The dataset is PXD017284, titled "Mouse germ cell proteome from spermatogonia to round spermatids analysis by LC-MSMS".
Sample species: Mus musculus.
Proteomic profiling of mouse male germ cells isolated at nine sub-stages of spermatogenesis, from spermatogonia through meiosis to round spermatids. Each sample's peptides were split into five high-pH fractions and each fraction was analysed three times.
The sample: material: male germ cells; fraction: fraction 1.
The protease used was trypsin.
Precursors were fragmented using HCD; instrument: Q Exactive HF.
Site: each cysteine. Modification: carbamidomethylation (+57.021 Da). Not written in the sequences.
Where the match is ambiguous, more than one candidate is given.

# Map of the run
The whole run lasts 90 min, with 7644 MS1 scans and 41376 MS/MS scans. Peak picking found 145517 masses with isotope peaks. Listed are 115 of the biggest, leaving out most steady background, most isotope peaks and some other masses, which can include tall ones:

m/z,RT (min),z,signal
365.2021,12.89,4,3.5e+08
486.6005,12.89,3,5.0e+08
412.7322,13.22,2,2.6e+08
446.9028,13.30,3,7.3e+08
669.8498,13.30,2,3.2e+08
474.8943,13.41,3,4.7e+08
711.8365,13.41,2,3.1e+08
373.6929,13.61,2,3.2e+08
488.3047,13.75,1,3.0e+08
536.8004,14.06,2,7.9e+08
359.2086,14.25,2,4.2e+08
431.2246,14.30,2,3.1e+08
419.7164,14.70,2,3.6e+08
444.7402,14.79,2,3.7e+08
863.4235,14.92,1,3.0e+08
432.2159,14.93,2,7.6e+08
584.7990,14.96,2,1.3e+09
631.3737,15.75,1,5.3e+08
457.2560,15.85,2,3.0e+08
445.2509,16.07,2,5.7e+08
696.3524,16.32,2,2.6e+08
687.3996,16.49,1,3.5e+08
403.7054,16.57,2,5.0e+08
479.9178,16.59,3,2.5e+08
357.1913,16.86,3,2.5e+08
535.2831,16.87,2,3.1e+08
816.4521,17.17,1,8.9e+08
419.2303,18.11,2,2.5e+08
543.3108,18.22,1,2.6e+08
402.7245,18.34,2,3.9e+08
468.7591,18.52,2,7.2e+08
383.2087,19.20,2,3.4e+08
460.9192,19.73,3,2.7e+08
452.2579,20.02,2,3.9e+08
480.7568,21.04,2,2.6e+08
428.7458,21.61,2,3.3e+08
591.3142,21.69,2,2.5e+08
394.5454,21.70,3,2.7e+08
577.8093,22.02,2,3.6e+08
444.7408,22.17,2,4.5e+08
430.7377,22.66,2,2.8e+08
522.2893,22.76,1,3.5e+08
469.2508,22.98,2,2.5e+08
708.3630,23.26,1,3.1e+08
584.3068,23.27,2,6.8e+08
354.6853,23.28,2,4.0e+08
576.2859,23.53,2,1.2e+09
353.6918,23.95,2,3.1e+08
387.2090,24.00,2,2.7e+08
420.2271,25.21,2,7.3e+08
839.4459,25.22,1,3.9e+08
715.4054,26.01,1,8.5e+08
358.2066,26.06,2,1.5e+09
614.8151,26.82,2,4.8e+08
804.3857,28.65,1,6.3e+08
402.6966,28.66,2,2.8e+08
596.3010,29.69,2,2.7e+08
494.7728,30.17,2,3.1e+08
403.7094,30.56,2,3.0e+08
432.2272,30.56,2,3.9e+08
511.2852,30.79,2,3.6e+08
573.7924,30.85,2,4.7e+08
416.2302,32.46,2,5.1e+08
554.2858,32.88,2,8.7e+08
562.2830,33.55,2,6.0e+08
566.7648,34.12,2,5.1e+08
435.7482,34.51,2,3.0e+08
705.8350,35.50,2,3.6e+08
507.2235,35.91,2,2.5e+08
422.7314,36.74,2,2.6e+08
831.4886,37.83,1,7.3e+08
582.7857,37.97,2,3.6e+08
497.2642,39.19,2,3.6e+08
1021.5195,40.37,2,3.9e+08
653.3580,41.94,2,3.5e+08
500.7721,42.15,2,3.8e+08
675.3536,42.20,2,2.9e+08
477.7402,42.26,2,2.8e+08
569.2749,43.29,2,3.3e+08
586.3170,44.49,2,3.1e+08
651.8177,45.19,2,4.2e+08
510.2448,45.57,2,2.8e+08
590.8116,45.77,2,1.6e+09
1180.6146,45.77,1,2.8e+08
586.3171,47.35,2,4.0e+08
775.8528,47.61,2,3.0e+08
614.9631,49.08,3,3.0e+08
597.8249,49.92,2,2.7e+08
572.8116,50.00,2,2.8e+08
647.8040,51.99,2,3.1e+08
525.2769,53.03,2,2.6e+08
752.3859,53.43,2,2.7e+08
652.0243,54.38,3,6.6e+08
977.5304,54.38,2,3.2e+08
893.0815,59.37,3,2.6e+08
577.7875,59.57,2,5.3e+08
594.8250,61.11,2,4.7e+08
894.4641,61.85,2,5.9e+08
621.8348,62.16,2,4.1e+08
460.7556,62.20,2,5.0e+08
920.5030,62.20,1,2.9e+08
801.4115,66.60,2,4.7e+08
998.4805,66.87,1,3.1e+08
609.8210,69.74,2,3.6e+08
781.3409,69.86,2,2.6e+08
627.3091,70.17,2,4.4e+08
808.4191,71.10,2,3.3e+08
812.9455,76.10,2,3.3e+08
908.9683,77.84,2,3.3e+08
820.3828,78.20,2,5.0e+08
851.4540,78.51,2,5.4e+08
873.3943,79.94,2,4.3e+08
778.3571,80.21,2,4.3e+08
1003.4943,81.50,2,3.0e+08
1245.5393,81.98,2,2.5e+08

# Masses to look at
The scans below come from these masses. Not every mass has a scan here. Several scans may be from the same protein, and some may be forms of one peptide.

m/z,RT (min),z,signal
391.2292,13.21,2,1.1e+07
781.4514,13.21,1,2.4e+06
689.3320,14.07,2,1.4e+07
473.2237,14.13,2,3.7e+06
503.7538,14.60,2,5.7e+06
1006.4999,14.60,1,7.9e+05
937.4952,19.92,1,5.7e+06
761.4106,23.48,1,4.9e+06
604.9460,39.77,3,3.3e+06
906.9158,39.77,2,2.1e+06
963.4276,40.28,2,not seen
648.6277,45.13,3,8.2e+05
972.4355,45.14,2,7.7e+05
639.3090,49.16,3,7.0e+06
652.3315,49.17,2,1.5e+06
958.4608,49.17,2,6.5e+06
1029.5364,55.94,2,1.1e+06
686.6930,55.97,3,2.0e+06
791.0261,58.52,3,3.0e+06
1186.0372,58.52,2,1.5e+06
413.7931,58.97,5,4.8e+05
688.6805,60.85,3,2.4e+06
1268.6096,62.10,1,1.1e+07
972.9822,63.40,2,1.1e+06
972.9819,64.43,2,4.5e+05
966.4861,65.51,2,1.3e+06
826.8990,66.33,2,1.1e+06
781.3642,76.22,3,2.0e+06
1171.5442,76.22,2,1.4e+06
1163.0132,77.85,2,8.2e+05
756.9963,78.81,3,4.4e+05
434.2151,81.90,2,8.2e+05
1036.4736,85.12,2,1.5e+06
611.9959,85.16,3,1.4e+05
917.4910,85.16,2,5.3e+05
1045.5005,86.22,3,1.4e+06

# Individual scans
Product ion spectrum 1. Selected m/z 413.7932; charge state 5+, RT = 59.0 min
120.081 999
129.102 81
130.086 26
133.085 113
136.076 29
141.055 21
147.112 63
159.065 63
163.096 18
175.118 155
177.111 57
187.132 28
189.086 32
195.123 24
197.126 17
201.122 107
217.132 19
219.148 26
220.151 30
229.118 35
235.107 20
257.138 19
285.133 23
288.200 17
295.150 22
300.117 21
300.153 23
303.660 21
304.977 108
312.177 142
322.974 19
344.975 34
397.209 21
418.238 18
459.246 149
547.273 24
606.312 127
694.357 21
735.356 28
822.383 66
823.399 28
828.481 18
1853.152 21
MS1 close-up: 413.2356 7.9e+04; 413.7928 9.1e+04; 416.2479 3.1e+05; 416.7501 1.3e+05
Matches: {"VFDEHKEEDLSEFFHR at M+1": "90%"}
Interpreted peaks:
120.081 999 imm(F)
129.102 81 ?
130.086 26 ?
133.085 113 ?
136.076 29 ?
141.055 21 ?
147.112 63 ?
159.065 63 ?
163.096 18 ?
175.118 155 y1
177.111 57 ?
187.132 28 ?
189.086 32 ?
195.123 24 ?
197.126 17 ?
201.122 107 internal-LS
217.132 19 ?
219.148 26 a2
220.151 30 ?
229.118 35 internal-DL
235.107 20 ?
257.138 19 internal-FH-CO
285.133 23 internal-FH
288.200 17 ?
295.150 22 y2-NH3
300.117 21 ?
300.153 23 ?
303.660 21 y4 2+
304.977 108 ?
312.177 142 y2
322.974 19 ?
344.975 34 ?
397.209 21 ?
418.238 18 ?
459.246 149 y3
547.273 24 ?
606.312 127 y4
694.357 21 ?
735.356 28 y5
822.383 66 y6
823.399 28 ?
828.481 18 ?
1853.152 21 ?

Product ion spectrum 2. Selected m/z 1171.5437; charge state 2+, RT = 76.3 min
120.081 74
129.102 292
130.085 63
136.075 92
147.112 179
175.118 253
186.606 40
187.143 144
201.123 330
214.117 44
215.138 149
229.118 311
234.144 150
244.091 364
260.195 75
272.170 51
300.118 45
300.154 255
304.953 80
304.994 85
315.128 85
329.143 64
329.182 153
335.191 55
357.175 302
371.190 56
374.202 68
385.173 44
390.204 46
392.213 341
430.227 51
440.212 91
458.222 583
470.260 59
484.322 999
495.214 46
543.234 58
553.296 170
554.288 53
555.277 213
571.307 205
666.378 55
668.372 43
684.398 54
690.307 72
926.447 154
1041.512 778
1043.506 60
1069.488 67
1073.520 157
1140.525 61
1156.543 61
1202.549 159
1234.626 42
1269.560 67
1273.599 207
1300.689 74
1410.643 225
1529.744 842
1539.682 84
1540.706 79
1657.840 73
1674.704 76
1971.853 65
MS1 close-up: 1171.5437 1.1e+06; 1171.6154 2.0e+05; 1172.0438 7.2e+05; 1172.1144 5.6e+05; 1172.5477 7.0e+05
Matches: {"DIAAGDFIEHAEFSGNLYGTSK": "99%"}
Interpreted peaks:
120.081 74 imm(F)
129.102 292 y1-H2O
130.085 63 y1-NH3
136.075 92 imm(Y)
147.112 179 y1
175.118 253 ?
186.606 40 ?
187.143 144 ?
201.123 330 a2
214.117 44 ?
215.138 149 ?
229.118 311 b2
234.144 150 y2
244.091 364 internal-AGD
260.195 75 ?
272.170 51 ?
300.118 45 ?
300.154 255 b3
304.953 80 ?
304.994 85 ?
315.128 85 internal-AAGD
329.143 64 ?
329.182 153 ?
335.191 55 y3
357.175 302 ?
371.190 56 b4
374.202 68 y4-H2O
385.173 44 ?
390.204 46 ?
392.213 341 y4
430.227 51 ?
440.212 91 ?
458.222 583 ?
470.260 59 ?
484.322 999 ?
495.214 46 ?
543.234 58 b6
553.296 170 ?
554.288 53 ?
555.277 213 y5
571.307 205 ?
666.378 55 ?
668.372 43 y6
684.398 54 ?
690.307 72 b7
926.447 154 y9
1041.512 778 ?
1043.506 60 ?
1069.488 67 b10
1073.520 157 y10
1140.525 61 b11
1156.543 61 ?
1202.549 159 y11
1234.626 42 ?
1269.560 67 b12
1273.599 207 y12
1300.689 74 ?
1410.643 225 y13
1529.744 842 ?
1539.682 84 y14
1540.706 79 ?
1657.840 73 ?
1674.704 76 b16
1971.853 65 ?

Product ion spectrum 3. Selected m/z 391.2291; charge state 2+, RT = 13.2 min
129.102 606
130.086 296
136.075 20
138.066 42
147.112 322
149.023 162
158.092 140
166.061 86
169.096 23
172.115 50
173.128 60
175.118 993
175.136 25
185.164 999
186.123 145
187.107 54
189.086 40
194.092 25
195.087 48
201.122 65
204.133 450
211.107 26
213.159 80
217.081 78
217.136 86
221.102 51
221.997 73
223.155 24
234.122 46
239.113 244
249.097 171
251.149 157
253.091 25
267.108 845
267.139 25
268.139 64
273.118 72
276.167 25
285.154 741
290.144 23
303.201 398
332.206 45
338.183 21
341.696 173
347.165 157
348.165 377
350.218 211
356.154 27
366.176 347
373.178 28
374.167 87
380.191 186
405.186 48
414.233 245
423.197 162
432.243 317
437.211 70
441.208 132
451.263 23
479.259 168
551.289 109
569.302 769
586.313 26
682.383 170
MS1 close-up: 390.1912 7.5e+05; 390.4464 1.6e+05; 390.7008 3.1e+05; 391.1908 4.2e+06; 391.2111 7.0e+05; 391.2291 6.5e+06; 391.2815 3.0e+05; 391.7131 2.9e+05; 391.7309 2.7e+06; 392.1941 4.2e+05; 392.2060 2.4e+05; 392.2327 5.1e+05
Matches: {"VIHEVGK": "99%"}
Interpreted peaks:
129.102 606 y1-H2O
130.086 296 y1-NH3
136.075 20 ?
138.066 42 ?
147.112 322 y1
149.023 162 ?
158.092 140 ?
166.061 86 ?
169.096 23 ?
172.115 50 ?
173.128 60 ?
175.118 993 ?
175.136 25 ?
185.164 999 a2
186.123 145 y2-H2O
187.107 54 y2-NH3
189.086 40 ?
194.092 25 ?
195.087 48 ?
201.122 65 ?
204.133 450 y2
211.107 26 ?
213.159 80 b2
217.081 78 ?
217.136 86 ?
221.102 51 ?
221.997 73 ?
223.155 24 internal-IH-CO
234.122 46 ?
239.113 244 internal-HE-CO
249.097 171 internal-HE-H2O
251.149 157 internal-IH
253.091 25 ?
267.108 845 internal-HE
267.139 25 ?
268.139 64 ?
273.118 72 ?
276.167 25 ?
285.154 741 y5 2+
290.144 23 ?
303.201 398 y3
332.206 45 b3-H2O
338.183 21 ?
341.696 173 y6 2+
347.165 157 ?
348.165 377 internal-HEV-H2O
350.218 211 b3
356.154 27 ?
366.176 347 internal-HEV
373.178 28 ?
374.167 87 ?
380.191 186 internal-IHE
405.186 48 ?
414.233 245 y4-H2O
423.197 162 internal-HEVG
432.243 317 y4
437.211 70 ?
441.208 132 ?
451.263 23 a4
479.259 168 b4
551.289 109 y5-H2O
569.302 769 y5
586.313 26 ?
682.383 170 y6

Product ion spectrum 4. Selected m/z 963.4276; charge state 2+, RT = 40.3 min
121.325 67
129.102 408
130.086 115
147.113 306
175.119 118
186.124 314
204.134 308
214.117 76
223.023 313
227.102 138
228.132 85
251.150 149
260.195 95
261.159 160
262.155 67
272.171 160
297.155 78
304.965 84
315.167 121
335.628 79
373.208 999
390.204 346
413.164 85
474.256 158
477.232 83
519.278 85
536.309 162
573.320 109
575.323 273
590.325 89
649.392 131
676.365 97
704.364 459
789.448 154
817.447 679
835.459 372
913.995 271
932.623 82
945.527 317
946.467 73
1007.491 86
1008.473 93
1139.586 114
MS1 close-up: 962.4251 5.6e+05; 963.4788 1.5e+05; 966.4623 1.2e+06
Matches: {"GKERDEAWSFDGASENK": "75%", "something unlisted": "25%"}
Interpreted peaks:
121.325 67 ?
129.102 408 y1-H2O
130.086 115 y1-NH3
147.113 306 y1
175.119 118 ?
186.124 314 b2
204.134 308 ?
214.117 76 ?
223.023 313 ?
227.102 138 ?
228.132 85 ?
251.150 149 ?
260.195 95 ?
261.159 160 y2
262.155 67 ?
272.171 160 ?
297.155 78 b3-H2O
304.965 84 ?
315.167 121 b3
335.628 79 ?
373.208 999 ?
390.204 346 y3
413.164 85 ?
474.256 158 ?
477.232 83 y4
519.278 85 ?
536.309 162 ?
573.320 109 ?
575.323 273 ?
590.325 89 ?
649.392 131 ?
676.365 97 ?
704.364 459 ?
789.448 154 ?
817.447 679 ?
835.459 372 ?
913.995 271 ?
932.623 82 ?
945.527 317 ?
946.467 73 ?
1007.491 86 ?
1008.473 93 ?
1139.586 114 ?

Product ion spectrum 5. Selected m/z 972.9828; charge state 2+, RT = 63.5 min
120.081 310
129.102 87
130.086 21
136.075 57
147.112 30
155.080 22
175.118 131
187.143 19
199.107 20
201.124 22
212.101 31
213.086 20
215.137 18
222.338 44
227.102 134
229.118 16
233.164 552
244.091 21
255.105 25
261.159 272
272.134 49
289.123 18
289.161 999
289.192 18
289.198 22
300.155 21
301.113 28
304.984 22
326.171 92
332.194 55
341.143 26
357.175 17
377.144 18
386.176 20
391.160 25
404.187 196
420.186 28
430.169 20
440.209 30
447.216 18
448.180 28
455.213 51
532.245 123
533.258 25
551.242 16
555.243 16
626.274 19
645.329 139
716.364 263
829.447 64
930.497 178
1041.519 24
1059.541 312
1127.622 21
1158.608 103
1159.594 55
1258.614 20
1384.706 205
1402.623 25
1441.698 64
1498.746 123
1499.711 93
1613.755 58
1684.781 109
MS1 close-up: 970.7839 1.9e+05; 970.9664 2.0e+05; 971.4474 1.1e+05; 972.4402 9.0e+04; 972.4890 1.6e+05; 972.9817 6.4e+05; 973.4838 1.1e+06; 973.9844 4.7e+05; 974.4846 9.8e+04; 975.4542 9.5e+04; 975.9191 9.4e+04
Matches: {"FIADGGPEVETIALQN[Deamidated]NR": "98%"}
Interpreted peaks:
120.081 310 imm(F)
129.102 87 ?
130.086 21 ?
136.075 57 ?
147.112 30 ?
155.080 22 internal-GP
175.118 131 y1
187.143 19 internal-TI-CO
199.107 20 internal-PE-CO
201.124 22 internal-EV-CO
212.101 31 internal-GGP
213.086 20 ?
215.137 18 internal-TI
222.338 44 ?
227.102 134 internal-PE
229.118 16 internal-EV
233.164 552 a2
244.091 21 internal-QN[Deamidated]
255.105 25 ?
261.159 272 b2
272.134 49 y2-NH3
289.123 18 ?
289.161 999 y2
289.192 18 ?
289.198 22 ?
300.155 21 internal-IAD
301.113 28 internal-ADGG
304.984 22 ?
326.171 92 internal-PEV
332.194 55 b3
341.143 26 internal-GGPE
357.175 17 internal-LQN[Deamidated]
377.144 18 ?
386.176 20 y3-H2O
391.160 25 ?
404.187 196 y3
420.186 28 ?
430.169 20 ?
440.209 30 ?
447.216 18 b4
448.180 28 ?
455.213 51 internal-PEVE
532.245 123 y4
533.258 25 ?
551.242 16 ?
555.243 16 ?
626.274 19 ?
645.329 139 y5
716.364 263 y6
829.447 64 y7
930.497 178 y8
1041.519 24 y9-H2O
1059.541 312 y9
1127.622 21 ?
1158.608 103 y10
1159.594 55 ?
1258.614 20 ?
1384.706 205 y12
1402.623 25 ?
1441.698 64 ?
1498.746 123 y14
1499.711 93 ?
1613.755 58 y15
1684.781 109 ?

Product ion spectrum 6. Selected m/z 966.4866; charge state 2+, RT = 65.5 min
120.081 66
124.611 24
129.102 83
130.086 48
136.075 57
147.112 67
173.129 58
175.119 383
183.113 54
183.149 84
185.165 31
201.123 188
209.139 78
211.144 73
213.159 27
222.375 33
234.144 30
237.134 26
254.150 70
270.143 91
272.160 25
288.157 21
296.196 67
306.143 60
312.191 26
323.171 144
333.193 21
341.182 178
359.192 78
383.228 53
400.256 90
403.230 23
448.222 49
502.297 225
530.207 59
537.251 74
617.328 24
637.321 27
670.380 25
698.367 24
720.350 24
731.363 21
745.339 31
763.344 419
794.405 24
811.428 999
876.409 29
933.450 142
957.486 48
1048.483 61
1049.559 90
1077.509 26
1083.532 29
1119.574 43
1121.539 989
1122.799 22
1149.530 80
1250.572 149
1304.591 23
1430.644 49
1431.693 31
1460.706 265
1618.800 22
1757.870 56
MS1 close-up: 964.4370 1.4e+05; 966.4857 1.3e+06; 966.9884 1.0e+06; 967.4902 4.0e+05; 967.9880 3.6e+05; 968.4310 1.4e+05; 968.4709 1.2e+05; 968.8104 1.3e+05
Matches: {"LSLSAPLTTN[Deamidated]GLPESTDSK": "99%"}
Interpreted peaks:
120.081 66 ?
124.611 24 ?
129.102 83 y1-H2O
130.086 48 y1-NH3
136.075 57 ?
147.112 67 y1
173.129 58 a2
175.119 383 ?
183.113 54 b2-H2O
183.149 84 ?
185.165 31 ?
201.123 188 b2
209.139 78 ?
211.144 73 ?
213.159 27 ?
222.375 33 ?
234.144 30 y2
237.134 26 ?
254.150 70 internal-LSA-H2O
270.143 91 internal-SLS-H2O
272.160 25 internal-LSA
288.157 21 internal-SLS
296.196 67 b3-H2O
306.143 60 ?
312.191 26 internal-PLT
323.171 144 ?
333.193 21 ?
341.182 178 ?
359.192 78 internal-SLSA
383.228 53 b4-H2O
400.256 90 ?
403.230 23 ?
448.222 49 ?
502.297 225 ?
530.207 59 internal-PESTD
537.251 74 y5
617.328 24 ?
637.321 27 ?
670.380 25 ?
698.367 24 ?
720.350 24 ?
731.363 21 ?
745.339 31 y7-H2O
763.344 419 y7
794.405 24 ?
811.428 999 ?
876.409 29 ?
933.450 142 y9
957.486 48 precursor-H2O 2+
1048.483 61 y10
1049.559 90 ?
1077.509 26 ?
1083.532 29 ?
1119.574 43 ?
1121.539 989 ?
1122.799 22 ?
1149.530 80 y11
1250.572 149 y12
1304.591 23 ?
1430.644 49 ?
1431.693 31 ?
1460.706 265 y14
1618.800 22 ?
1757.870 56 ?

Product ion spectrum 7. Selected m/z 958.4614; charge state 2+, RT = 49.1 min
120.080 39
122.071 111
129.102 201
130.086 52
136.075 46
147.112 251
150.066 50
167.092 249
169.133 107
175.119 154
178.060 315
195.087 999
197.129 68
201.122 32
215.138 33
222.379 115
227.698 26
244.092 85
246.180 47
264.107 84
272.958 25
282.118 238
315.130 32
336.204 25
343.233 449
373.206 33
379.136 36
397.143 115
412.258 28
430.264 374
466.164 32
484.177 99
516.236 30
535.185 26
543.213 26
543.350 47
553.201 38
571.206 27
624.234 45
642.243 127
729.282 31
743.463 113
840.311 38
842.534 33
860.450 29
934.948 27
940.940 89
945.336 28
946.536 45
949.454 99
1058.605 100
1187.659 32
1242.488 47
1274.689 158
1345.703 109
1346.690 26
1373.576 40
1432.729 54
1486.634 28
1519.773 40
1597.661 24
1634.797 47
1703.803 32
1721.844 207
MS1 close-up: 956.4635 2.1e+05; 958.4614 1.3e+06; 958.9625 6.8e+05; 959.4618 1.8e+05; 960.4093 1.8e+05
Matches: {"GHSDSSASESEVSLLSPVK": "99%"}
Interpreted peaks:
120.080 39 ?
122.071 111 ?
129.102 201 y1-H2O
130.086 52 y1-NH3
136.075 46 ?
147.112 251 y1
150.066 50 ?
167.092 249 a2
169.133 107 internal-PV-CO
175.119 154 ?
178.060 315 ?
195.087 999 b2
197.129 68 internal-PV
201.122 32 internal-SL
215.138 33 ?
222.379 115 ?
227.698 26 ?
244.092 85 ?
246.180 47 y2
264.107 84 b3-H2O
272.958 25 ?
282.118 238 b3
315.130 32 ?
336.204 25 ?
343.233 449 y3
373.206 33 ?
379.136 36 b4-H2O
397.143 115 b4
412.258 28 y4-H2O
430.264 374 y4
466.164 32 b5-H2O
484.177 99 b5
516.236 30 ?
535.185 26 ?
543.213 26 a6
543.350 47 y5
553.201 38 b6-H2O
571.206 27 b6
624.234 45 b7-H2O
642.243 127 b7
729.282 31 b8
743.463 113 y7
840.311 38 b9-H2O
842.534 33 y8
860.450 29 ?
934.948 27 ?
940.940 89 ?
945.336 28 b10
946.536 45 ?
949.454 99 precursor-H2O 2+
1058.605 100 y10
1187.659 32 y11
1242.488 47 b13-H2O
1274.689 158 y12
1345.703 109 y13
1346.690 26 ?
1373.576 40 b14
1432.729 54 y14
1486.634 28 ?
1519.773 40 y15
1597.661 24 ?
1634.797 47 y16
1703.803 32 y17-H2O
1721.844 207 y17

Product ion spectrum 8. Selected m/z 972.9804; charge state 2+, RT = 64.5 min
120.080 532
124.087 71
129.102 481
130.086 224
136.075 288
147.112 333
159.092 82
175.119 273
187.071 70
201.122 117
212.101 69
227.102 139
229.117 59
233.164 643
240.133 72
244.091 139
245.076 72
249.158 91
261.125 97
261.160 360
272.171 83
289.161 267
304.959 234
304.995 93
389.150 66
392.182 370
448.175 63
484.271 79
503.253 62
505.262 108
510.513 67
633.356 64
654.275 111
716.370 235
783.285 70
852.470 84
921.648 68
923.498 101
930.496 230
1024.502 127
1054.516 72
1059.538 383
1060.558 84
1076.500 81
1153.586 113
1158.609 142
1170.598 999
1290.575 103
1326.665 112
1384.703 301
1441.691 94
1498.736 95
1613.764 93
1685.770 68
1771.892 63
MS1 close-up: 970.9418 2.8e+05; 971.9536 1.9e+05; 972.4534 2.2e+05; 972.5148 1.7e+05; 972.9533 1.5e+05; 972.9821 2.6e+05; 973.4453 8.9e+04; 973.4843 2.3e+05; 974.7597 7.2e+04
The same precursor as scan 5. Recurring here: scan 5's y2, y6, y8, y9, y10, y12, y14 and y15.
Matches: {"FIADGGPEVETIALQN[Deamidated]NR": "90%", "FIADGGPEVETIALQNN[Deamidated]R": "5%"}
Same sequence; the site is what is uncertain.
Interpreted peaks (best match):
120.080 532 imm(F)
124.087 71 ?
129.102 481 ?
130.086 224 ?
136.075 288 ?
147.112 333 ?
159.092 82 ?
175.119 273 y1
187.071 70 ?
201.122 117 ?
212.101 69 internal-GGP
227.102 139 ?
229.117 59 ?
233.164 643 a2
240.133 72 ?
244.091 139 internal-ADG
245.076 72 ?
249.158 91 ?
261.125 97 ?
261.160 360 b2
272.171 83 ?
289.161 267 y2
304.959 234 ?
304.995 93 ?
389.150 66 ?
392.182 370 ?
448.175 63 ?
484.271 79 ?
503.253 62 ?
505.262 108 ?
510.513 67 ?
633.356 64 ?
654.275 111 ?
716.370 235 y6
783.285 70 ?
852.470 84 ?
921.648 68 ?
923.498 101 ?
930.496 230 y8
1024.502 127 ?
1054.516 72 ?
1059.538 383 y9
1060.558 84 ?
1076.500 81 ?
1153.586 113 ?
1158.609 142 y10
1170.598 999 ?
1290.575 103 ?
1326.665 112 ?
1384.703 301 y12
1441.691 94 ?
1498.736 95 y14
1613.764 93 y15
1685.770 68 ?
1771.892 63 ?

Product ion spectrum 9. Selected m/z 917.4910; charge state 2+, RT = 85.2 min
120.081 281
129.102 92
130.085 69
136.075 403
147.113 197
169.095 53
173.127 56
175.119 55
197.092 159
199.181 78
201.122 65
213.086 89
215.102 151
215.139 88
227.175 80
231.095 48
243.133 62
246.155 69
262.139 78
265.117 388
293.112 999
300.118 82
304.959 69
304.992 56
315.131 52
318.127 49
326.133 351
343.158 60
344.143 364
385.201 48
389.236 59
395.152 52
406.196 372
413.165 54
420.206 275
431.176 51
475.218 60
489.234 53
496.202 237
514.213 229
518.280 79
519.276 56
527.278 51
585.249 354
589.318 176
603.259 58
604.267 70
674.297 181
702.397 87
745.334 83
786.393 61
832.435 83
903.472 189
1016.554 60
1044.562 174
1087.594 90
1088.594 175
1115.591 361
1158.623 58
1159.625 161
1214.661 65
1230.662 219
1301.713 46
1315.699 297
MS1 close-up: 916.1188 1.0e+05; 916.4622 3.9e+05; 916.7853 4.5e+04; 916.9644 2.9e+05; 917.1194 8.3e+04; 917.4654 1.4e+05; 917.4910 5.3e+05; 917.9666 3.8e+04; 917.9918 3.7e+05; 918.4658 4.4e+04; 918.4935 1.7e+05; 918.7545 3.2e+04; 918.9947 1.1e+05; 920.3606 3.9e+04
Matches: {"YELLTVANEVIAEEIK": "99%"}
Interpreted peaks:
120.081 281 ?
129.102 92 y1-H2O
130.085 69 y1-NH3
136.075 403 imm(Y)
147.113 197 y1
169.095 53 ?
173.127 56 internal-TV-CO
175.119 55 ?
197.092 159 ?
199.181 78 internal-LL-CO
201.122 65 internal-TV
213.086 89 ?
215.102 151 ?
215.139 88 internal-LT
227.175 80 internal-LL
231.095 48 ?
243.133 62 internal-EL
246.155 69 ?
262.139 78 ?
265.117 388 a2
293.112 999 b2
300.118 82 ?
304.959 69 ?
304.992 56 ?
315.131 52 internal-ANE
318.127 49 ?
326.133 351 ?
343.158 60 internal-NEV
344.143 364 ?
385.201 48 ?
389.236 59 y3
395.152 52 ?
406.196 372 b3
413.165 54 ?
420.206 275 ?
431.176 51 ?
475.218 60 ?
489.234 53 ?
496.202 237 ?
514.213 229 ?
518.280 79 y4
519.276 56 b4
527.278 51 ?
585.249 354 ?
589.318 176 y5
603.259 58 ?
604.267 70 ?
674.297 181 ?
702.397 87 y6
745.334 83 ?
786.393 61 ?
832.435 83 ?
903.472 189 ?
1016.554 60 ?
1044.562 174 y9
1087.594 90 ?
1088.594 175 ?
1115.591 361 y10
1158.623 58 ?
1159.625 161 ?
1214.661 65 y11
1230.662 219 ?
1301.713 46 ?
1315.699 297 y12

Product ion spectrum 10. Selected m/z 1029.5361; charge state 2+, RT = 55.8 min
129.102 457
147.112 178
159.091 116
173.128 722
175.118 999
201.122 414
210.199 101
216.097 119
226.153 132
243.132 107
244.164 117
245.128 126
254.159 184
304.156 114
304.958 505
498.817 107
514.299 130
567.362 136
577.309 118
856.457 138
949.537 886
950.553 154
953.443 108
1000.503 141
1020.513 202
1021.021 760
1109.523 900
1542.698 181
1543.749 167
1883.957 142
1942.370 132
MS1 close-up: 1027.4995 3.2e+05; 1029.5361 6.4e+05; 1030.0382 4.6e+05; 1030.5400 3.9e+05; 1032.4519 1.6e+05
Matches: {"RPPPEQQFEPPLQPLER": "90%"}
Interpreted peaks:
129.102 457 ?
147.112 178 ?
159.091 116 ?
173.128 722 ?
175.118 999 y1
201.122 414 ?
210.199 101 ?
216.097 119 ?
226.153 132 ?
243.132 107 internal-LE
244.164 117 ?
245.128 126 ?
254.159 184 b2
304.156 114 y2
304.958 505 ?
498.817 107 ?
514.299 130 y4
567.362 136 ?
577.309 118 b5
856.457 138 ?
949.537 886 y8
950.553 154 ?
953.443 108 ?
1000.503 141 ?
1020.513 202 precursor-H2O 2+
1021.021 760 precursor-NH3 2+
1109.523 900 b9
1542.698 181 ?
1543.749 167 ?
1883.957 142 b16
1942.370 132 ?

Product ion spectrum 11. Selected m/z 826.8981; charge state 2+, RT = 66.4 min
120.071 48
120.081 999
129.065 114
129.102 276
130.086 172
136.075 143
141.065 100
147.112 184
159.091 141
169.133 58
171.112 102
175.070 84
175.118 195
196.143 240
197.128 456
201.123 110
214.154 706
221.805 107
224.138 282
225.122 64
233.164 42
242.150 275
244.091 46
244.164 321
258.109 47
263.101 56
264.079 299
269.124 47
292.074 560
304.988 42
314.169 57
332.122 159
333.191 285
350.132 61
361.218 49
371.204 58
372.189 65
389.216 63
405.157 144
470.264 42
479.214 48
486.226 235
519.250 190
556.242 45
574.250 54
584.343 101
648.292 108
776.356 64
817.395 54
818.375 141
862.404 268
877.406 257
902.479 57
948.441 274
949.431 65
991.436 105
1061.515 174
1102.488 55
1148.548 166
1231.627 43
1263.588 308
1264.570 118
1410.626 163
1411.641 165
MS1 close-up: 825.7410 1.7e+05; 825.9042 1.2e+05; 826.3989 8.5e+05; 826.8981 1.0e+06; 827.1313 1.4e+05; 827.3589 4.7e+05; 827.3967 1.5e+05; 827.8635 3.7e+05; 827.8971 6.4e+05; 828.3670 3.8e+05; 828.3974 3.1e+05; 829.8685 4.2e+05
Matches: none found

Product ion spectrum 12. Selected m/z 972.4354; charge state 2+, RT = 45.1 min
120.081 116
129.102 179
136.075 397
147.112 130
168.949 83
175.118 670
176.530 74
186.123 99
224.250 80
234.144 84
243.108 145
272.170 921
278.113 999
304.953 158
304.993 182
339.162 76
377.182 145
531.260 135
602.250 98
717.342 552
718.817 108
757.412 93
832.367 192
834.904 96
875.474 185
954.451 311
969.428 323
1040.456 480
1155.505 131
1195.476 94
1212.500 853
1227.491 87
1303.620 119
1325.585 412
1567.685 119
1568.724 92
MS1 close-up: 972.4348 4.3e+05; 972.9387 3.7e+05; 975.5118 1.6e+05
Matches: {"YNVNQLGDAHDWNQNR": "99%"}
Interpreted peaks:
120.081 116 ?
129.102 179 ?
136.075 397 imm(Y)
147.112 130 ?
168.949 83 ?
175.118 670 y1
176.530 74 ?
186.123 99 ?
224.250 80 ?
234.144 84 ?
243.108 145 internal-NQ
272.170 921 ?
278.113 999 b2
304.953 158 ?
304.993 182 ?
339.162 76 ?
377.182 145 b3
531.260 135 y4
602.250 98 b5-NH3
717.342 552 y5
718.817 108 y12-NH3 2+
757.412 93 ?
832.367 192 y6
834.904 96 ?
875.474 185 ?
954.451 311 ?
969.428 323 y7
1040.456 480 y8
1155.505 131 y9
1195.476 94 y10-NH3
1212.500 853 y10
1227.491 87 ?
1303.620 119 ?
1325.585 412 y11
1567.685 119 y13
1568.724 92 ?

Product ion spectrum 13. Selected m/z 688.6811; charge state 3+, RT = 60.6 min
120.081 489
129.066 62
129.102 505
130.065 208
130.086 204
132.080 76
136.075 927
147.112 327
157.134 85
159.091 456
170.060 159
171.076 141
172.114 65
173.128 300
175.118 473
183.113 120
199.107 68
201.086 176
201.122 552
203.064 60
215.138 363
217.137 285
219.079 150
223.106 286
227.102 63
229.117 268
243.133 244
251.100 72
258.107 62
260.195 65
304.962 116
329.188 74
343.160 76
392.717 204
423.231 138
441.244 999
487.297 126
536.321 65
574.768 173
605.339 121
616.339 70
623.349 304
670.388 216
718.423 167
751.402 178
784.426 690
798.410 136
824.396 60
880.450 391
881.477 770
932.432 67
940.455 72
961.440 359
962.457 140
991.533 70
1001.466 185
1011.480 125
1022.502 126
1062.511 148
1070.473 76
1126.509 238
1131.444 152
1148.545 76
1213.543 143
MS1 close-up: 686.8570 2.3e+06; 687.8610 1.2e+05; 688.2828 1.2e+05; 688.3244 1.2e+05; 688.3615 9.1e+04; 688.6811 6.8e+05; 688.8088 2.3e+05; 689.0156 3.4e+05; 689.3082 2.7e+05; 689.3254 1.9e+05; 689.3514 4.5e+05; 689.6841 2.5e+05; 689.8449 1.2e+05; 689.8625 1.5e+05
Matches: {"WGPEEDKVELPPAELAQR": "90%"}
Interpreted peaks:
120.081 489 ?
129.066 62 ?
129.102 505 ?
130.065 208 ?
130.086 204 ?
132.080 76 ?
136.075 927 ?
147.112 327 ?
157.134 85 ?
159.091 456 imm(W)
170.060 159 ?
171.076 141 ?
172.114 65 ?
173.128 300 ?
175.118 473 y1
183.113 120 ?
199.107 68 ?
201.086 176 ?
201.122 552 ?
203.064 60 ?
215.138 363 ?
217.137 285 ?
219.079 150 ?
223.106 286 ?
227.102 63 ?
229.117 268 ?
243.133 244 ?
251.100 72 ?
258.107 62 ?
260.195 65 ?
304.962 116 ?
329.188 74 ?
343.160 76 ?
392.717 204 y7 2+
423.231 138 ?
441.244 999 y8 2+
487.297 126 y4
536.321 65 ?
574.768 173 ?
605.339 121 ?
616.339 70 y5
623.349 304 ?
670.388 216 ?
718.423 167 ?
751.402 178 ?
784.426 690 y7
798.410 136 ?
824.396 60 ?
880.450 391 ?
881.477 770 y8
932.432 67 ?
940.455 72 ?
961.440 359 ?
962.457 140 ?
991.533 70 ?
1001.466 185 ?
1011.480 125 ?
1022.502 126 ?
1062.511 148 ?
1070.473 76 b9
1126.509 238 ?
1131.444 152 ?
1148.545 76 ?
1213.543 143 ?

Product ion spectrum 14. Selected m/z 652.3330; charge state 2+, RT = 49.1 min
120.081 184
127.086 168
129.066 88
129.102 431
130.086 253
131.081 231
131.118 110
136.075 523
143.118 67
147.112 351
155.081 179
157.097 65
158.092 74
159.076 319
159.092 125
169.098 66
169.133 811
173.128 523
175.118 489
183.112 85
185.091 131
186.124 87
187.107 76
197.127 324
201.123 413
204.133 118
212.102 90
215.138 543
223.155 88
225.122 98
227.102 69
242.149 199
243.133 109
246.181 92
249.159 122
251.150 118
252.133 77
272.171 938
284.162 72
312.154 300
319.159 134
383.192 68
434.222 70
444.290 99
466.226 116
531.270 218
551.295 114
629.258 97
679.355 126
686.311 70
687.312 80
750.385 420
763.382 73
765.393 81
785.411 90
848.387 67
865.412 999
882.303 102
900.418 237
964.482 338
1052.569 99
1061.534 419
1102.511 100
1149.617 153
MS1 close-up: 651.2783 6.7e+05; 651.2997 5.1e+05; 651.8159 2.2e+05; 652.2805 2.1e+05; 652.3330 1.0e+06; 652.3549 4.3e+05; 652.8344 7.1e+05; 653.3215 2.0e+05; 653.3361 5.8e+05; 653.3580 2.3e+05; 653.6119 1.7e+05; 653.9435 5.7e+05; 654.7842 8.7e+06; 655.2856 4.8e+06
Matches: {"ELPVN[Deamidated]AQNYVR": "99%"}
Interpreted peaks:
120.081 184 ?
127.086 168 ?
129.066 88 ?
129.102 431 ?
130.086 253 ?
131.081 231 ?
131.118 110 ?
136.075 523 imm(Y)
143.118 67 ?
147.112 351 ?
155.081 179 ?
157.097 65 ?
158.092 74 y1-NH3
159.076 319 ?
159.092 125 ?
169.098 66 ?
169.133 811 ?
173.128 523 ?
175.118 489 y1
183.112 85 ?
185.091 131 ?
186.124 87 ?
187.107 76 ?
197.127 324 ?
201.123 413 ?
204.133 118 ?
212.102 90 ?
215.138 543 a2
223.155 88 ?
225.122 98 b2-H2O
227.102 69 ?
242.149 199 ?
243.133 109 b2
246.181 92 ?
249.159 122 ?
251.150 118 ?
252.133 77 ?
272.171 938 ?
284.162 72 ?
312.154 300 internal-PVN[Deamidated]
319.159 134 ?
383.192 68 internal-PVN[Deamidated]A
434.222 70 ?
444.290 99 ?
466.226 116 ?
531.270 218 y9 2+
551.295 114 y4
629.258 97 ?
679.355 126 y5
686.311 70 ?
687.312 80 ?
750.385 420 y6
763.382 73 ?
765.393 81 ?
785.411 90 ?
848.387 67 y7-NH3
865.412 999 y7
882.303 102 ?
900.418 237 ?
964.482 338 y8
1052.569 99 ?
1061.534 419 y9
1102.511 100 ?
1149.617 153 ?

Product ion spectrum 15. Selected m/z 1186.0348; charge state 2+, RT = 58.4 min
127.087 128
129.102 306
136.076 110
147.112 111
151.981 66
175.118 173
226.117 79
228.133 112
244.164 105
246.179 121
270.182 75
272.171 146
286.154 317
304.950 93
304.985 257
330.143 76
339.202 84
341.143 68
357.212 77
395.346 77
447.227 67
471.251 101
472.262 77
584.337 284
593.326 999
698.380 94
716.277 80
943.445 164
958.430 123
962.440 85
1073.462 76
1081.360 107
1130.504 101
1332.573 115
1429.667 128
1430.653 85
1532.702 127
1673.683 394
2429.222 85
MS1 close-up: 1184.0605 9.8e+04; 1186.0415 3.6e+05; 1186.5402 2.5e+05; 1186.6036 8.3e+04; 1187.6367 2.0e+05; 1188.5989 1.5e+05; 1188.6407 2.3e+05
Matches: {"DKLNINPEDGMADYSDPSYVK": "90%"}
Interpreted peaks:
127.087 128 ?
129.102 306 y1-H2O
136.076 110 imm(Y)
147.112 111 y1
151.981 66 ?
175.118 173 ?
226.117 79 b2-H2O
228.133 112 internal-LN
244.164 105 ?
246.179 121 y2
270.182 75 ?
272.171 146 ?
286.154 317 ?
304.950 93 ?
304.985 257 ?
330.143 76 ?
339.202 84 b3-H2O
341.143 68 internal-NPE
357.212 77 b3
395.346 77 ?
447.227 67 ?
471.251 101 b4
472.262 77 ?
584.337 284 b5
593.326 999 y5
698.380 94 b6
716.277 80 ?
943.445 164 ?
958.430 123 ?
962.440 85 ?
1073.462 76 y9
1081.360 107 ?
1130.504 101 ?
1332.573 115 y12
1429.667 128 ?
1430.653 85 ?
1532.702 127 ?
1673.683 394 y15
2429.222 85 ?

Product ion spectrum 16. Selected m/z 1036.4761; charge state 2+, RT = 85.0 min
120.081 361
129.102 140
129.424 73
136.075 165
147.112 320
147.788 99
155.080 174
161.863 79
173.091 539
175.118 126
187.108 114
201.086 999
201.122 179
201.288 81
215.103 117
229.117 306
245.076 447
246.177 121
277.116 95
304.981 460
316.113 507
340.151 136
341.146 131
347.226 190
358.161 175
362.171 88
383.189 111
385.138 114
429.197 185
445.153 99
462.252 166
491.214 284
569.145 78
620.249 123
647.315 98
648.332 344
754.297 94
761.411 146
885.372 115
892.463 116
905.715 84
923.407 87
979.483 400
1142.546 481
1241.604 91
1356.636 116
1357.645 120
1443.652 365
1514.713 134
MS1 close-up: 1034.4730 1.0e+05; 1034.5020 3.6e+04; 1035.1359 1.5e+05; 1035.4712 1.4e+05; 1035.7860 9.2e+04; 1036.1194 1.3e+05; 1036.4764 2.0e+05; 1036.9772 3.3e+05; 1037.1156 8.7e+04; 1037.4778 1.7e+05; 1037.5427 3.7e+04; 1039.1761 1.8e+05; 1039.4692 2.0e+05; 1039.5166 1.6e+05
Matches: {"AELDEASDVYSMLWDTVK": "98%"}
Interpreted peaks:
120.081 361 ?
129.102 140 y1-H2O
129.424 73 ?
136.075 165 imm(Y)
147.112 320 y1
147.788 99 ?
155.080 174 ?
161.863 79 ?
173.091 539 a2
175.118 126 ?
187.108 114 internal-DV-CO
201.086 999 b2
201.122 179 internal-TV
201.288 81 ?
215.103 117 internal-DV
229.117 306 internal-LD
245.076 447 internal-DE
246.177 121 y2
277.116 95 ?
304.981 460 ?
316.113 507 internal-DEA
340.151 136 internal-ELD-H2O
341.146 131 ?
347.226 190 y3
358.161 175 internal-ELD
362.171 88 ?
383.189 111 ?
385.138 114 ?
429.197 185 b4
445.153 99 ?
462.252 166 y4
491.214 284 ?
569.145 78 ?
620.249 123 ?
647.315 98 ?
648.332 344 y5
754.297 94 ?
761.411 146 y6
885.372 115 ?
892.463 116 y7
905.715 84 ?
923.407 87 ?
979.483 400 y8
1142.546 481 y9
1241.604 91 y10
1356.636 116 y11
1357.645 120 y11 M+1
1443.652 365 y12
1514.713 134 y13

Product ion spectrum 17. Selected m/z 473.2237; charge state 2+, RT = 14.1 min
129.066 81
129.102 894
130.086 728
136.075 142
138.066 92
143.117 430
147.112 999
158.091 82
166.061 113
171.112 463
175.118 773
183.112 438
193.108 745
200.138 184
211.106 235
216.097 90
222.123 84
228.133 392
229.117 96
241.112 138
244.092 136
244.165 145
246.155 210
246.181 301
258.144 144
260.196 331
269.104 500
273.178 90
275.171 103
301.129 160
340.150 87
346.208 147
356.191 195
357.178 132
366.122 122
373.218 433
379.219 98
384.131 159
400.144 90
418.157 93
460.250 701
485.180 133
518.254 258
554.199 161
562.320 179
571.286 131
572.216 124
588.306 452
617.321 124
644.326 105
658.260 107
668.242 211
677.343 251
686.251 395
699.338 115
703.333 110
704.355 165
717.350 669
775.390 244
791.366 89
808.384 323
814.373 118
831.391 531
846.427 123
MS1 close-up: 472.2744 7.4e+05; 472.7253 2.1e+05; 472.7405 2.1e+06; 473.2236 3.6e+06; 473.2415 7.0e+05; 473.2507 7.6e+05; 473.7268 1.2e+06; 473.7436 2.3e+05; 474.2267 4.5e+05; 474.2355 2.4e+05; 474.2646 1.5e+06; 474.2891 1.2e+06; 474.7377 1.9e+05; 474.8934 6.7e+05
Matches: {"HMDTSNIK": "99%"}
Interpreted peaks:
129.066 81 ?
129.102 894 y1-H2O
130.086 728 y1-NH3
136.075 142 ?
138.066 92 ?
143.117 430 ?
147.112 999 y1
158.091 82 ?
166.061 113 ?
171.112 463 ?
175.118 773 ?
183.112 438 ?
193.108 745 ?
200.138 184 ?
211.106 235 ?
216.097 90 ?
222.123 84 ?
228.133 392 ?
229.117 96 ?
241.112 138 a2
244.092 136 ?
244.165 145 ?
246.155 210 ?
246.181 301 ?
258.144 144 ?
260.196 331 y2
269.104 500 b2
273.178 90 ?
275.171 103 ?
301.129 160 ?
340.150 87 ?
346.208 147 ?
356.191 195 ?
357.178 132 ?
366.122 122 b3-H2O
373.218 433 ?
379.219 98 ?
384.131 159 b3
400.144 90 ?
418.157 93 internal-DTSN
460.250 701 ?
485.180 133 b4
518.254 258 ?
554.199 161 b5-H2O
562.320 179 y5
571.286 131 ?
572.216 124 b5
588.306 452 ?
617.321 124 ?
644.326 105 ?
658.260 107 a6
668.242 211 b6-H2O
677.343 251 y6
686.251 395 b6
699.338 115 ?
703.333 110 ?
704.355 165 ?
717.350 669 ?
775.390 244 ?
791.366 89 y7-NH3
808.384 323 y7
814.373 118 ?
831.391 531 ?
846.427 123 ?
Another precursor seems to contribute: LNEQSPTR, charge 2, m/z 472.74; its peaks: y1 = 175.118 | b2 = 228.133 | b3 = 357.178 | y3 = 373.218 | y4 = 460.250 | y5 = 588.306 | y6 = 717.350 | y7 = 831.391

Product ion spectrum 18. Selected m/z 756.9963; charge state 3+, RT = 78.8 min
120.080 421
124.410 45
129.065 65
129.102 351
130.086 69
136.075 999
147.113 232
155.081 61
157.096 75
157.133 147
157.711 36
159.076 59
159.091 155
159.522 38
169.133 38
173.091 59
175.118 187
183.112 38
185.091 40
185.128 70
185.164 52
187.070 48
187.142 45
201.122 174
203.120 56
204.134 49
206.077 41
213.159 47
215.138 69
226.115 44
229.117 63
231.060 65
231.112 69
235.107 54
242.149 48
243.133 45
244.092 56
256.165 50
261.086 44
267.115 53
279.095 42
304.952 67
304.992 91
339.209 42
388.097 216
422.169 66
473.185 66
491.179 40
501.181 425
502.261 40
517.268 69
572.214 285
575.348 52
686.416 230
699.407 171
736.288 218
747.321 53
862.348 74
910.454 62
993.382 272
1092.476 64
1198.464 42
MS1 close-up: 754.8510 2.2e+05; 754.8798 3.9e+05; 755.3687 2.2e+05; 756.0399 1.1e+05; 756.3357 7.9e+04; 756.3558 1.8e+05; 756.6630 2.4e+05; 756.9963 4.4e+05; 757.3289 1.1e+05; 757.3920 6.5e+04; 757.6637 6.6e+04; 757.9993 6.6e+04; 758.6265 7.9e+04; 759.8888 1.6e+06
Matches: not identified

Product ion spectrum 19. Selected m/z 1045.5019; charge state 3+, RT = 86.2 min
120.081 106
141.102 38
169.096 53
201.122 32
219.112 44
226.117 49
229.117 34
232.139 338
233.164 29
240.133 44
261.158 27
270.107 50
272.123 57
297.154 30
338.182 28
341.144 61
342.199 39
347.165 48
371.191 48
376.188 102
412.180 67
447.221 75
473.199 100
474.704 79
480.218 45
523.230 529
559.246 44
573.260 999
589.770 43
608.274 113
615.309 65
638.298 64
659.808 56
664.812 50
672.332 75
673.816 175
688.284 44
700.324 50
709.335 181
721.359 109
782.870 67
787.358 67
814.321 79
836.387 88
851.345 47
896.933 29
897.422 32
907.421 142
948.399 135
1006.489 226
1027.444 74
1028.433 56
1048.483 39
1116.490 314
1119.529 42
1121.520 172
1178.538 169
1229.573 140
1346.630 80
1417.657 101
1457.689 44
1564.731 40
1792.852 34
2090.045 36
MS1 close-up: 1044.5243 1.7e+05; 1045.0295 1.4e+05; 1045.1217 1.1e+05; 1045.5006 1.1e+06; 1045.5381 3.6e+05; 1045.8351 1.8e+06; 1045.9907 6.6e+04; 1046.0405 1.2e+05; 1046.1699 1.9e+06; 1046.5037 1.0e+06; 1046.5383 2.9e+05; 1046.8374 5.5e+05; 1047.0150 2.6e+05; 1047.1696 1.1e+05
Matches: {"DNLHQIDAVDGPAAFLDILAPPYDPEDGR": "99%"}
Interpreted peaks:
120.081 106 imm(F)
141.102 38 internal-PA-CO
169.096 53 internal-PA
201.122 32 internal-ID-CO
219.112 44 internal-AF
226.117 49 internal-GPA
229.117 34 internal-ID
232.139 338 y2
233.164 29 internal-FL-CO
240.133 44 internal-PAA
261.158 27 internal-FL
270.107 50 internal-DGP
272.123 57 internal-VDG
297.154 30 internal-GPAA
338.182 28 ?
341.144 61 internal-DGPA
342.199 39 internal-LDI
347.165 48 y3
371.191 48 ?
376.188 102 internal-FLD
412.180 67 ?
447.221 75 internal-AFLD
473.199 100 internal-PPYD
474.704 79 y8 2+
480.218 45 b4
523.230 529 y9 2+
559.246 44 ?
573.260 999 y5
589.770 43 b11 2+
608.274 113 b5
615.309 65 internal-PAAFLD
638.298 64 b12 2+
659.808 56 ?
664.812 50 b13-H2O 2+
672.332 75 ?
673.816 175 b13 2+
688.284 44 y6
700.324 50 b14-H2O 2+
709.335 181 b14 2+
721.359 109 b6
782.870 67 b15 2+
787.358 67 ?
814.321 79 ?
836.387 88 b7
851.345 47 y7
896.933 29 ?
897.422 32 ?
907.421 142 b8
948.399 135 y8
1006.489 226 b9
1027.444 74 y9-H2O
1028.433 56 y9-NH3
1048.483 39 ?
1116.490 314 y10
1119.529 42 ?
1121.520 172 b10
1178.538 169 b11
1229.573 140 y11
1346.630 80 b13
1417.657 101 b14
1457.689 44 y13
1564.731 40 b15
1792.852 34 b17
2090.045 36 b20

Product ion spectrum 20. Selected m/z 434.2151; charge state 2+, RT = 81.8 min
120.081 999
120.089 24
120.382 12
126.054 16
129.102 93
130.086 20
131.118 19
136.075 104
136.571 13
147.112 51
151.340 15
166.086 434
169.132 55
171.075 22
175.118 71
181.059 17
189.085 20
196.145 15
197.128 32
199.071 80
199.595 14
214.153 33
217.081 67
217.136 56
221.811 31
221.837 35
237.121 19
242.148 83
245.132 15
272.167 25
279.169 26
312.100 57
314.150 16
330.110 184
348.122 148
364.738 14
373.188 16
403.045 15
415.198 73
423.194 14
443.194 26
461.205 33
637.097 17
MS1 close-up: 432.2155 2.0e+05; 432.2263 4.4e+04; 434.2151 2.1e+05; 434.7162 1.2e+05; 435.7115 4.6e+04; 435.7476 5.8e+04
Matches: {"ESMIQLF": "95%"}
Interpreted peaks:
120.081 999 imm(F)
120.089 24 ?
120.382 12 ?
126.054 16 ?
129.102 93 ?
130.086 20 ?
131.118 19 ?
136.075 104 ?
136.571 13 ?
147.112 51 ?
151.340 15 ?
166.086 434 y1
169.132 55 ?
171.075 22 ?
175.118 71 ?
181.059 17 ?
189.085 20 a2
196.145 15 ?
197.128 32 ?
199.071 80 b2-H2O
199.595 14 ?
214.153 33 internal-IQ-CO
217.081 67 b2
217.136 56 internal-MI-CO
221.811 31 ?
221.837 35 ?
237.121 19 ?
242.148 83 internal-IQ
245.132 15 internal-MI
272.167 25 ?
279.169 26 y2
312.100 57 ?
314.150 16 ?
330.110 184 b3-H2O
348.122 148 b3
364.738 14 ?
373.188 16 internal-MIQ
403.045 15 ?
415.198 73 ?
423.194 14 ?
443.194 26 b4-H2O
461.205 33 b4
637.097 17 ?

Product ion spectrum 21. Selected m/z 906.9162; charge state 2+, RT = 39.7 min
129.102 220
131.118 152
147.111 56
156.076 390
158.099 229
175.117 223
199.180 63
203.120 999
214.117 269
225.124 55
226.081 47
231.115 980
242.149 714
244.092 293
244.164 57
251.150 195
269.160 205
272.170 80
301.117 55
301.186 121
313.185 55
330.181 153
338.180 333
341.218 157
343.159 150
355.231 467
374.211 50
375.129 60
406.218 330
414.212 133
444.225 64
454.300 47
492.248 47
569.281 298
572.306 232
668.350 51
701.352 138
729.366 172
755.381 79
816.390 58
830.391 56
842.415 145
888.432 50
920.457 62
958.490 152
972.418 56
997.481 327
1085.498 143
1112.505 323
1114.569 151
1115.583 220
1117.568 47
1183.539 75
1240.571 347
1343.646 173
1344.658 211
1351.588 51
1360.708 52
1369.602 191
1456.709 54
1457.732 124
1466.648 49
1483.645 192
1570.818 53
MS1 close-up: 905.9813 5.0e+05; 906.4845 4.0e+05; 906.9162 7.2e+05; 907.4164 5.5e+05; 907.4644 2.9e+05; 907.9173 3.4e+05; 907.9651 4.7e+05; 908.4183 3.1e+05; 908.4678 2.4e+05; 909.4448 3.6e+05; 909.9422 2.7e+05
Matches: {"MVVNEGADGGQSVYHIH": "99%"}
Interpreted peaks:
129.102 220 ?
131.118 152 ?
147.111 56 ?
156.076 390 y1
158.099 229 ?
175.117 223 ?
199.180 63 ?
203.120 999 a2
214.117 269 internal-VN
225.124 55 ?
226.081 47 internal-NE-H2O
231.115 980 b2
242.149 714 ?
244.092 293 internal-NE
244.164 57 ?
251.150 195 y2-H2O
269.160 205 y2
272.170 80 ?
301.117 55 ?
301.186 121 ?
313.185 55 internal-VVN
330.181 153 b3
338.180 333 ?
341.218 157 ?
343.159 150 internal-VNE
355.231 467 ?
374.211 50 ?
375.129 60 ?
406.218 330 y3
414.212 133 internal-YHI
444.225 64 b4
454.300 47 ?
492.248 47 ?
569.281 298 y4
572.306 232 ?
668.350 51 y5
701.352 138 ?
729.366 172 ?
755.381 79 y6
816.390 58 ?
830.391 56 ?
842.415 145 ?
888.432 50 ?
920.457 62 ?
958.490 152 ?
972.418 56 ?
997.481 327 y9
1085.498 143 ?
1112.505 323 y10
1114.569 151 ?
1115.583 220 ?
1117.568 47 ?
1183.539 75 y11
1240.571 347 y12
1343.646 173 ?
1344.658 211 ?
1351.588 51 y13-H2O
1360.708 52 ?
1369.602 191 y13
1456.709 54 ?
1457.732 124 ?
1466.648 49 ?
1483.645 192 y14
1570.818 53 ?

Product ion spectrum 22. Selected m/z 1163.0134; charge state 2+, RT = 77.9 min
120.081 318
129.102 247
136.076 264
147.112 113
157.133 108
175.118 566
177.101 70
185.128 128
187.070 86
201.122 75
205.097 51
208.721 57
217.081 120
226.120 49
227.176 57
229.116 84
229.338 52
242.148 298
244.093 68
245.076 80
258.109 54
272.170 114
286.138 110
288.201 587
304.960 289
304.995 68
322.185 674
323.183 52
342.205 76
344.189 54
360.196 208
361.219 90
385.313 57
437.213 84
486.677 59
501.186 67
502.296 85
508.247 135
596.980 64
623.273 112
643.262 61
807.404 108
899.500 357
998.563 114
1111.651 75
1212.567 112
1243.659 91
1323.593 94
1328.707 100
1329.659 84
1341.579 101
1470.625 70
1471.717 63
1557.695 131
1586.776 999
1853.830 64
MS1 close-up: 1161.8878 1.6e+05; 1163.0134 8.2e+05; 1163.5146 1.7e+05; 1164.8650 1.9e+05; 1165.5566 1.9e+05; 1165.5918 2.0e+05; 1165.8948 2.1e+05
Matches: {"ALGFYDTSEENYQALDADFR": "99%"}
Interpreted peaks:
120.081 318 imm(F)
129.102 247 ?
136.076 264 imm(Y)
147.112 113 ?
157.133 108 a2
175.118 566 y1
177.101 70 ?
185.128 128 b2
187.070 86 ?
201.122 75 ?
205.097 51 ?
208.721 57 ?
217.081 120 ?
226.120 49 ?
227.176 57 ?
229.116 84 ?
229.338 52 ?
242.148 298 b3
244.093 68 ?
245.076 80 ?
258.109 54 ?
272.170 114 ?
286.138 110 ?
288.201 587 ?
304.960 289 ?
304.995 68 ?
322.185 674 y2
323.183 52 ?
342.205 76 ?
344.189 54 ?
360.196 208 ?
361.219 90 ?
385.313 57 ?
437.213 84 y3
486.677 59 ?
501.186 67 ?
502.296 85 ?
508.247 135 y4
596.980 64 ?
623.273 112 y5
643.262 61 ?
807.404 108 y7
899.500 357 ?
998.563 114 ?
1111.651 75 ?
1212.567 112 y10
1243.659 91 ?
1323.593 94 y11-H2O
1328.707 100 ?
1329.659 84 ?
1341.579 101 ?
1470.625 70 y12
1471.717 63 ?
1557.695 131 y13
1586.776 999 ?
1853.830 64 ?

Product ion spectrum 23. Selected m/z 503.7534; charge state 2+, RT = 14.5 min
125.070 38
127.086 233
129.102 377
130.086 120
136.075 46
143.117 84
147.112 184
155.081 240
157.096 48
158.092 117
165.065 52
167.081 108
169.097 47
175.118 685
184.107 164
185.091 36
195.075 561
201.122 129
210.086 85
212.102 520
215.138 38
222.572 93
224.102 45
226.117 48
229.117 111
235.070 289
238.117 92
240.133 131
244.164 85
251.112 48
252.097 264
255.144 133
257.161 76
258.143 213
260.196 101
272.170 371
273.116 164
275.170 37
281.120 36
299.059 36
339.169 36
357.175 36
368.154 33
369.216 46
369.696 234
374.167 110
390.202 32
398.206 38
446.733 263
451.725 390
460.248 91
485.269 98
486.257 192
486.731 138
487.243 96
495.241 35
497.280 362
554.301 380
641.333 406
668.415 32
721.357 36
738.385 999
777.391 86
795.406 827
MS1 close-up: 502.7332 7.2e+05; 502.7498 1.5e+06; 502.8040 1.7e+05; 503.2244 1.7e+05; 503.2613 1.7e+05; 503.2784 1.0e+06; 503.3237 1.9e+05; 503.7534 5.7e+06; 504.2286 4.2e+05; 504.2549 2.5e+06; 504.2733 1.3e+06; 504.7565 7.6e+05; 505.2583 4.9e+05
Matches: {"NPGPSGPQPR": "99%"}
Interpreted peaks:
125.070 38 ?
127.086 233 internal-PG-CO
129.102 377 ?
130.086 120 ?
136.075 46 ?
143.117 84 ?
147.112 184 ?
155.081 240 internal-PG
157.096 48 internal-PS-CO
158.092 117 y1-NH3
165.065 52 ?
167.081 108 internal-PS-H2O
169.097 47 ?
175.118 685 y1
184.107 164 a2
185.091 36 internal-PS
195.075 561 b2-NH3
201.122 129 ?
210.086 85 ?
212.102 520 b2
215.138 38 ?
222.572 93 ?
224.102 45 ?
226.117 48 internal-PQ
229.117 111 ?
235.070 289 ?
238.117 92 ?
240.133 131 ?
244.164 85 ?
251.112 48 b3-H2O
252.097 264 b3-NH3
255.144 133 y2-NH3
257.161 76 ?
258.143 213 ?
260.196 101 ?
272.170 371 y2
273.116 164 ?
275.170 37 ?
281.120 36 ?
299.059 36 ?
339.169 36 ?
357.175 36 ?
368.154 33 ?
369.216 46 ?
369.696 234 y7 2+
374.167 110 ?
390.202 32 ?
398.206 38 y8 2+
446.733 263 y9 2+
451.725 390 ?
460.248 91 ?
485.269 98 ?
486.257 192 ?
486.731 138 ?
487.243 96 ?
495.241 35 precursor-NH3 2+
497.280 362 y4
554.301 380 y5
641.333 406 y6
668.415 32 ?
721.357 36 y7-NH3
738.385 999 y7
777.391 86 y8-H2O
795.406 827 y8

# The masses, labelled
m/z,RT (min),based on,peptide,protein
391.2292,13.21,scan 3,VIHEVGK,Atxn10
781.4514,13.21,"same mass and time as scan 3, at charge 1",VIHEVGK,Atxn10
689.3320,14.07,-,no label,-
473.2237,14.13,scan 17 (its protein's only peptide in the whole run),HMDTSNIK,Glt8d1 (rests on one peptide)
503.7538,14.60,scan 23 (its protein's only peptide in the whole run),NPGPSGPQPR,Stx12 (rests on one peptide)
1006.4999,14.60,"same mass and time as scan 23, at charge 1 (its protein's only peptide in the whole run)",NPGPSGPQPR,Stx12 (rests on one peptide)
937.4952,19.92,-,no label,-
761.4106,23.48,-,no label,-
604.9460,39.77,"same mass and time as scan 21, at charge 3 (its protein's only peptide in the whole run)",MVVNEGADGGQSVYHIH,Hint1 (rests on one peptide)
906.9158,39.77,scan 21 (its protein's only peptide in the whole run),MVVNEGADGGQSVYHIH,Hint1 (rests on one peptide)
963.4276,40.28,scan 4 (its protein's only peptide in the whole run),GKERDEAWSFDGASENK (uncertain),"Phactr3, if the peptide is right (rests on one peptide)"
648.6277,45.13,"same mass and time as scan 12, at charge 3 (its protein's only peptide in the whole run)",YNVNQLGDAHDWNQNR,N4bp2l2 (rests on one peptide)
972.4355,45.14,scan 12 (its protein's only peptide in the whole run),YNVNQLGDAHDWNQNR,N4bp2l2 (rests on one peptide)
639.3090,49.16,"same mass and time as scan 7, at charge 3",GHSDSSASESEVSLLSPVK,Ppp4r2
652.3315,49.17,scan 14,ELPVN[Deamidated]AQNYVR,Adss2
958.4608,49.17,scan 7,GHSDSSASESEVSLLSPVK,Ppp4r2
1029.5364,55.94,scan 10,RPPPEQQFEPPLQPLER,Ado
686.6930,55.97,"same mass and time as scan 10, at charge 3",RPPPEQQFEPPLQPLER,Ado
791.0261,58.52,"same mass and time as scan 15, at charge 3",DKLNINPEDGMADYSDPSYVK,Cdc5l
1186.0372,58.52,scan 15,DKLNINPEDGMADYSDPSYVK,Cdc5l
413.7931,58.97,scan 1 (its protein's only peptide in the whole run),VFDEHKEEDLSEFFHR at M+1,Diaph3 (rests on one peptide)
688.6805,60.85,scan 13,WGPEEDKVELPPAELAQR,Sugp1
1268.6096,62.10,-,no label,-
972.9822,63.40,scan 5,FIADGGPEVETIALQN[Deamidated]NR,Sugp1
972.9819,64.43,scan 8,FIADGGPEVETIALQN[Deamidated]NR (site uncertain),Sugp1
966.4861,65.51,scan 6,LSLSAPLTTN[Deamidated]GLPESTDSK,Ppp4r2
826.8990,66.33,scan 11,no label,-
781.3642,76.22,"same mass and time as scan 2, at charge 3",DIAAGDFIEHAEFSGNLYGTSK,Guk1
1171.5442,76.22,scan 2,DIAAGDFIEHAEFSGNLYGTSK,Guk1
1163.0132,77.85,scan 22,ALGFYDTSEENYQALDADFR,Cdc5l
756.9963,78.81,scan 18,no label,-
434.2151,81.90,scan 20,ESMIQLF,Adss2 (or a close relative)
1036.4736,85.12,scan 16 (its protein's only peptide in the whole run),AELDEASDVYSMLWDTVK,Diaph3 (rests on one peptide)
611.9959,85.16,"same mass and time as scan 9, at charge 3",YELLTVANEVIAEEIK,Gtf2h3
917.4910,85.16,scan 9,YELLTVANEVIAEEIK,Gtf2h3
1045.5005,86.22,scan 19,DNLHQIDAVDGPAAFLDILAPPYDPEDGR,Ado

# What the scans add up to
- Scans 1 and 16: 2 peptides of Protein diaphanous homolog 3 (Diaph3, Q9Z207). These scans cover residues 370-385 and 391-408 of its 1171 residues.
- Scans 5, 8 and 13: 2 peptides of SURP and G-patch domain-containing protein 1 (Sugp1, Q8CH02). These scans cover residues 269-286 and 385-402 of its 643 residues.
- Scans 6 and 7: 2 peptides of Serine/threonine-protein phosphatase 4 regulatory subunit 2 (Ppp4r2, Q0VGB7). These scans cover residues 182-200 and 211-229 of its 417 residues.
- Scans 10 and 19: 2 peptides of 2-aminoethanethiol dioxygenase (Ado, Q6PDY2). These scans cover residues 132-148 and 176-204 of its 256 residues.
- Scans 14 and 20: 2 peptides of Adenylosuccinate synthetase isozyme 2 (Adss2, P46664). These scans cover residues 420-430 and 450-456 of its 456 residues. 1 of the peptides could also come from a close relative.
- Scans 15 and 22: 2 peptides of Cell division cycle 5-like protein (Cdc5l, Q6A068). These scans cover residues 221-240 and 446-466 of its 802 residues.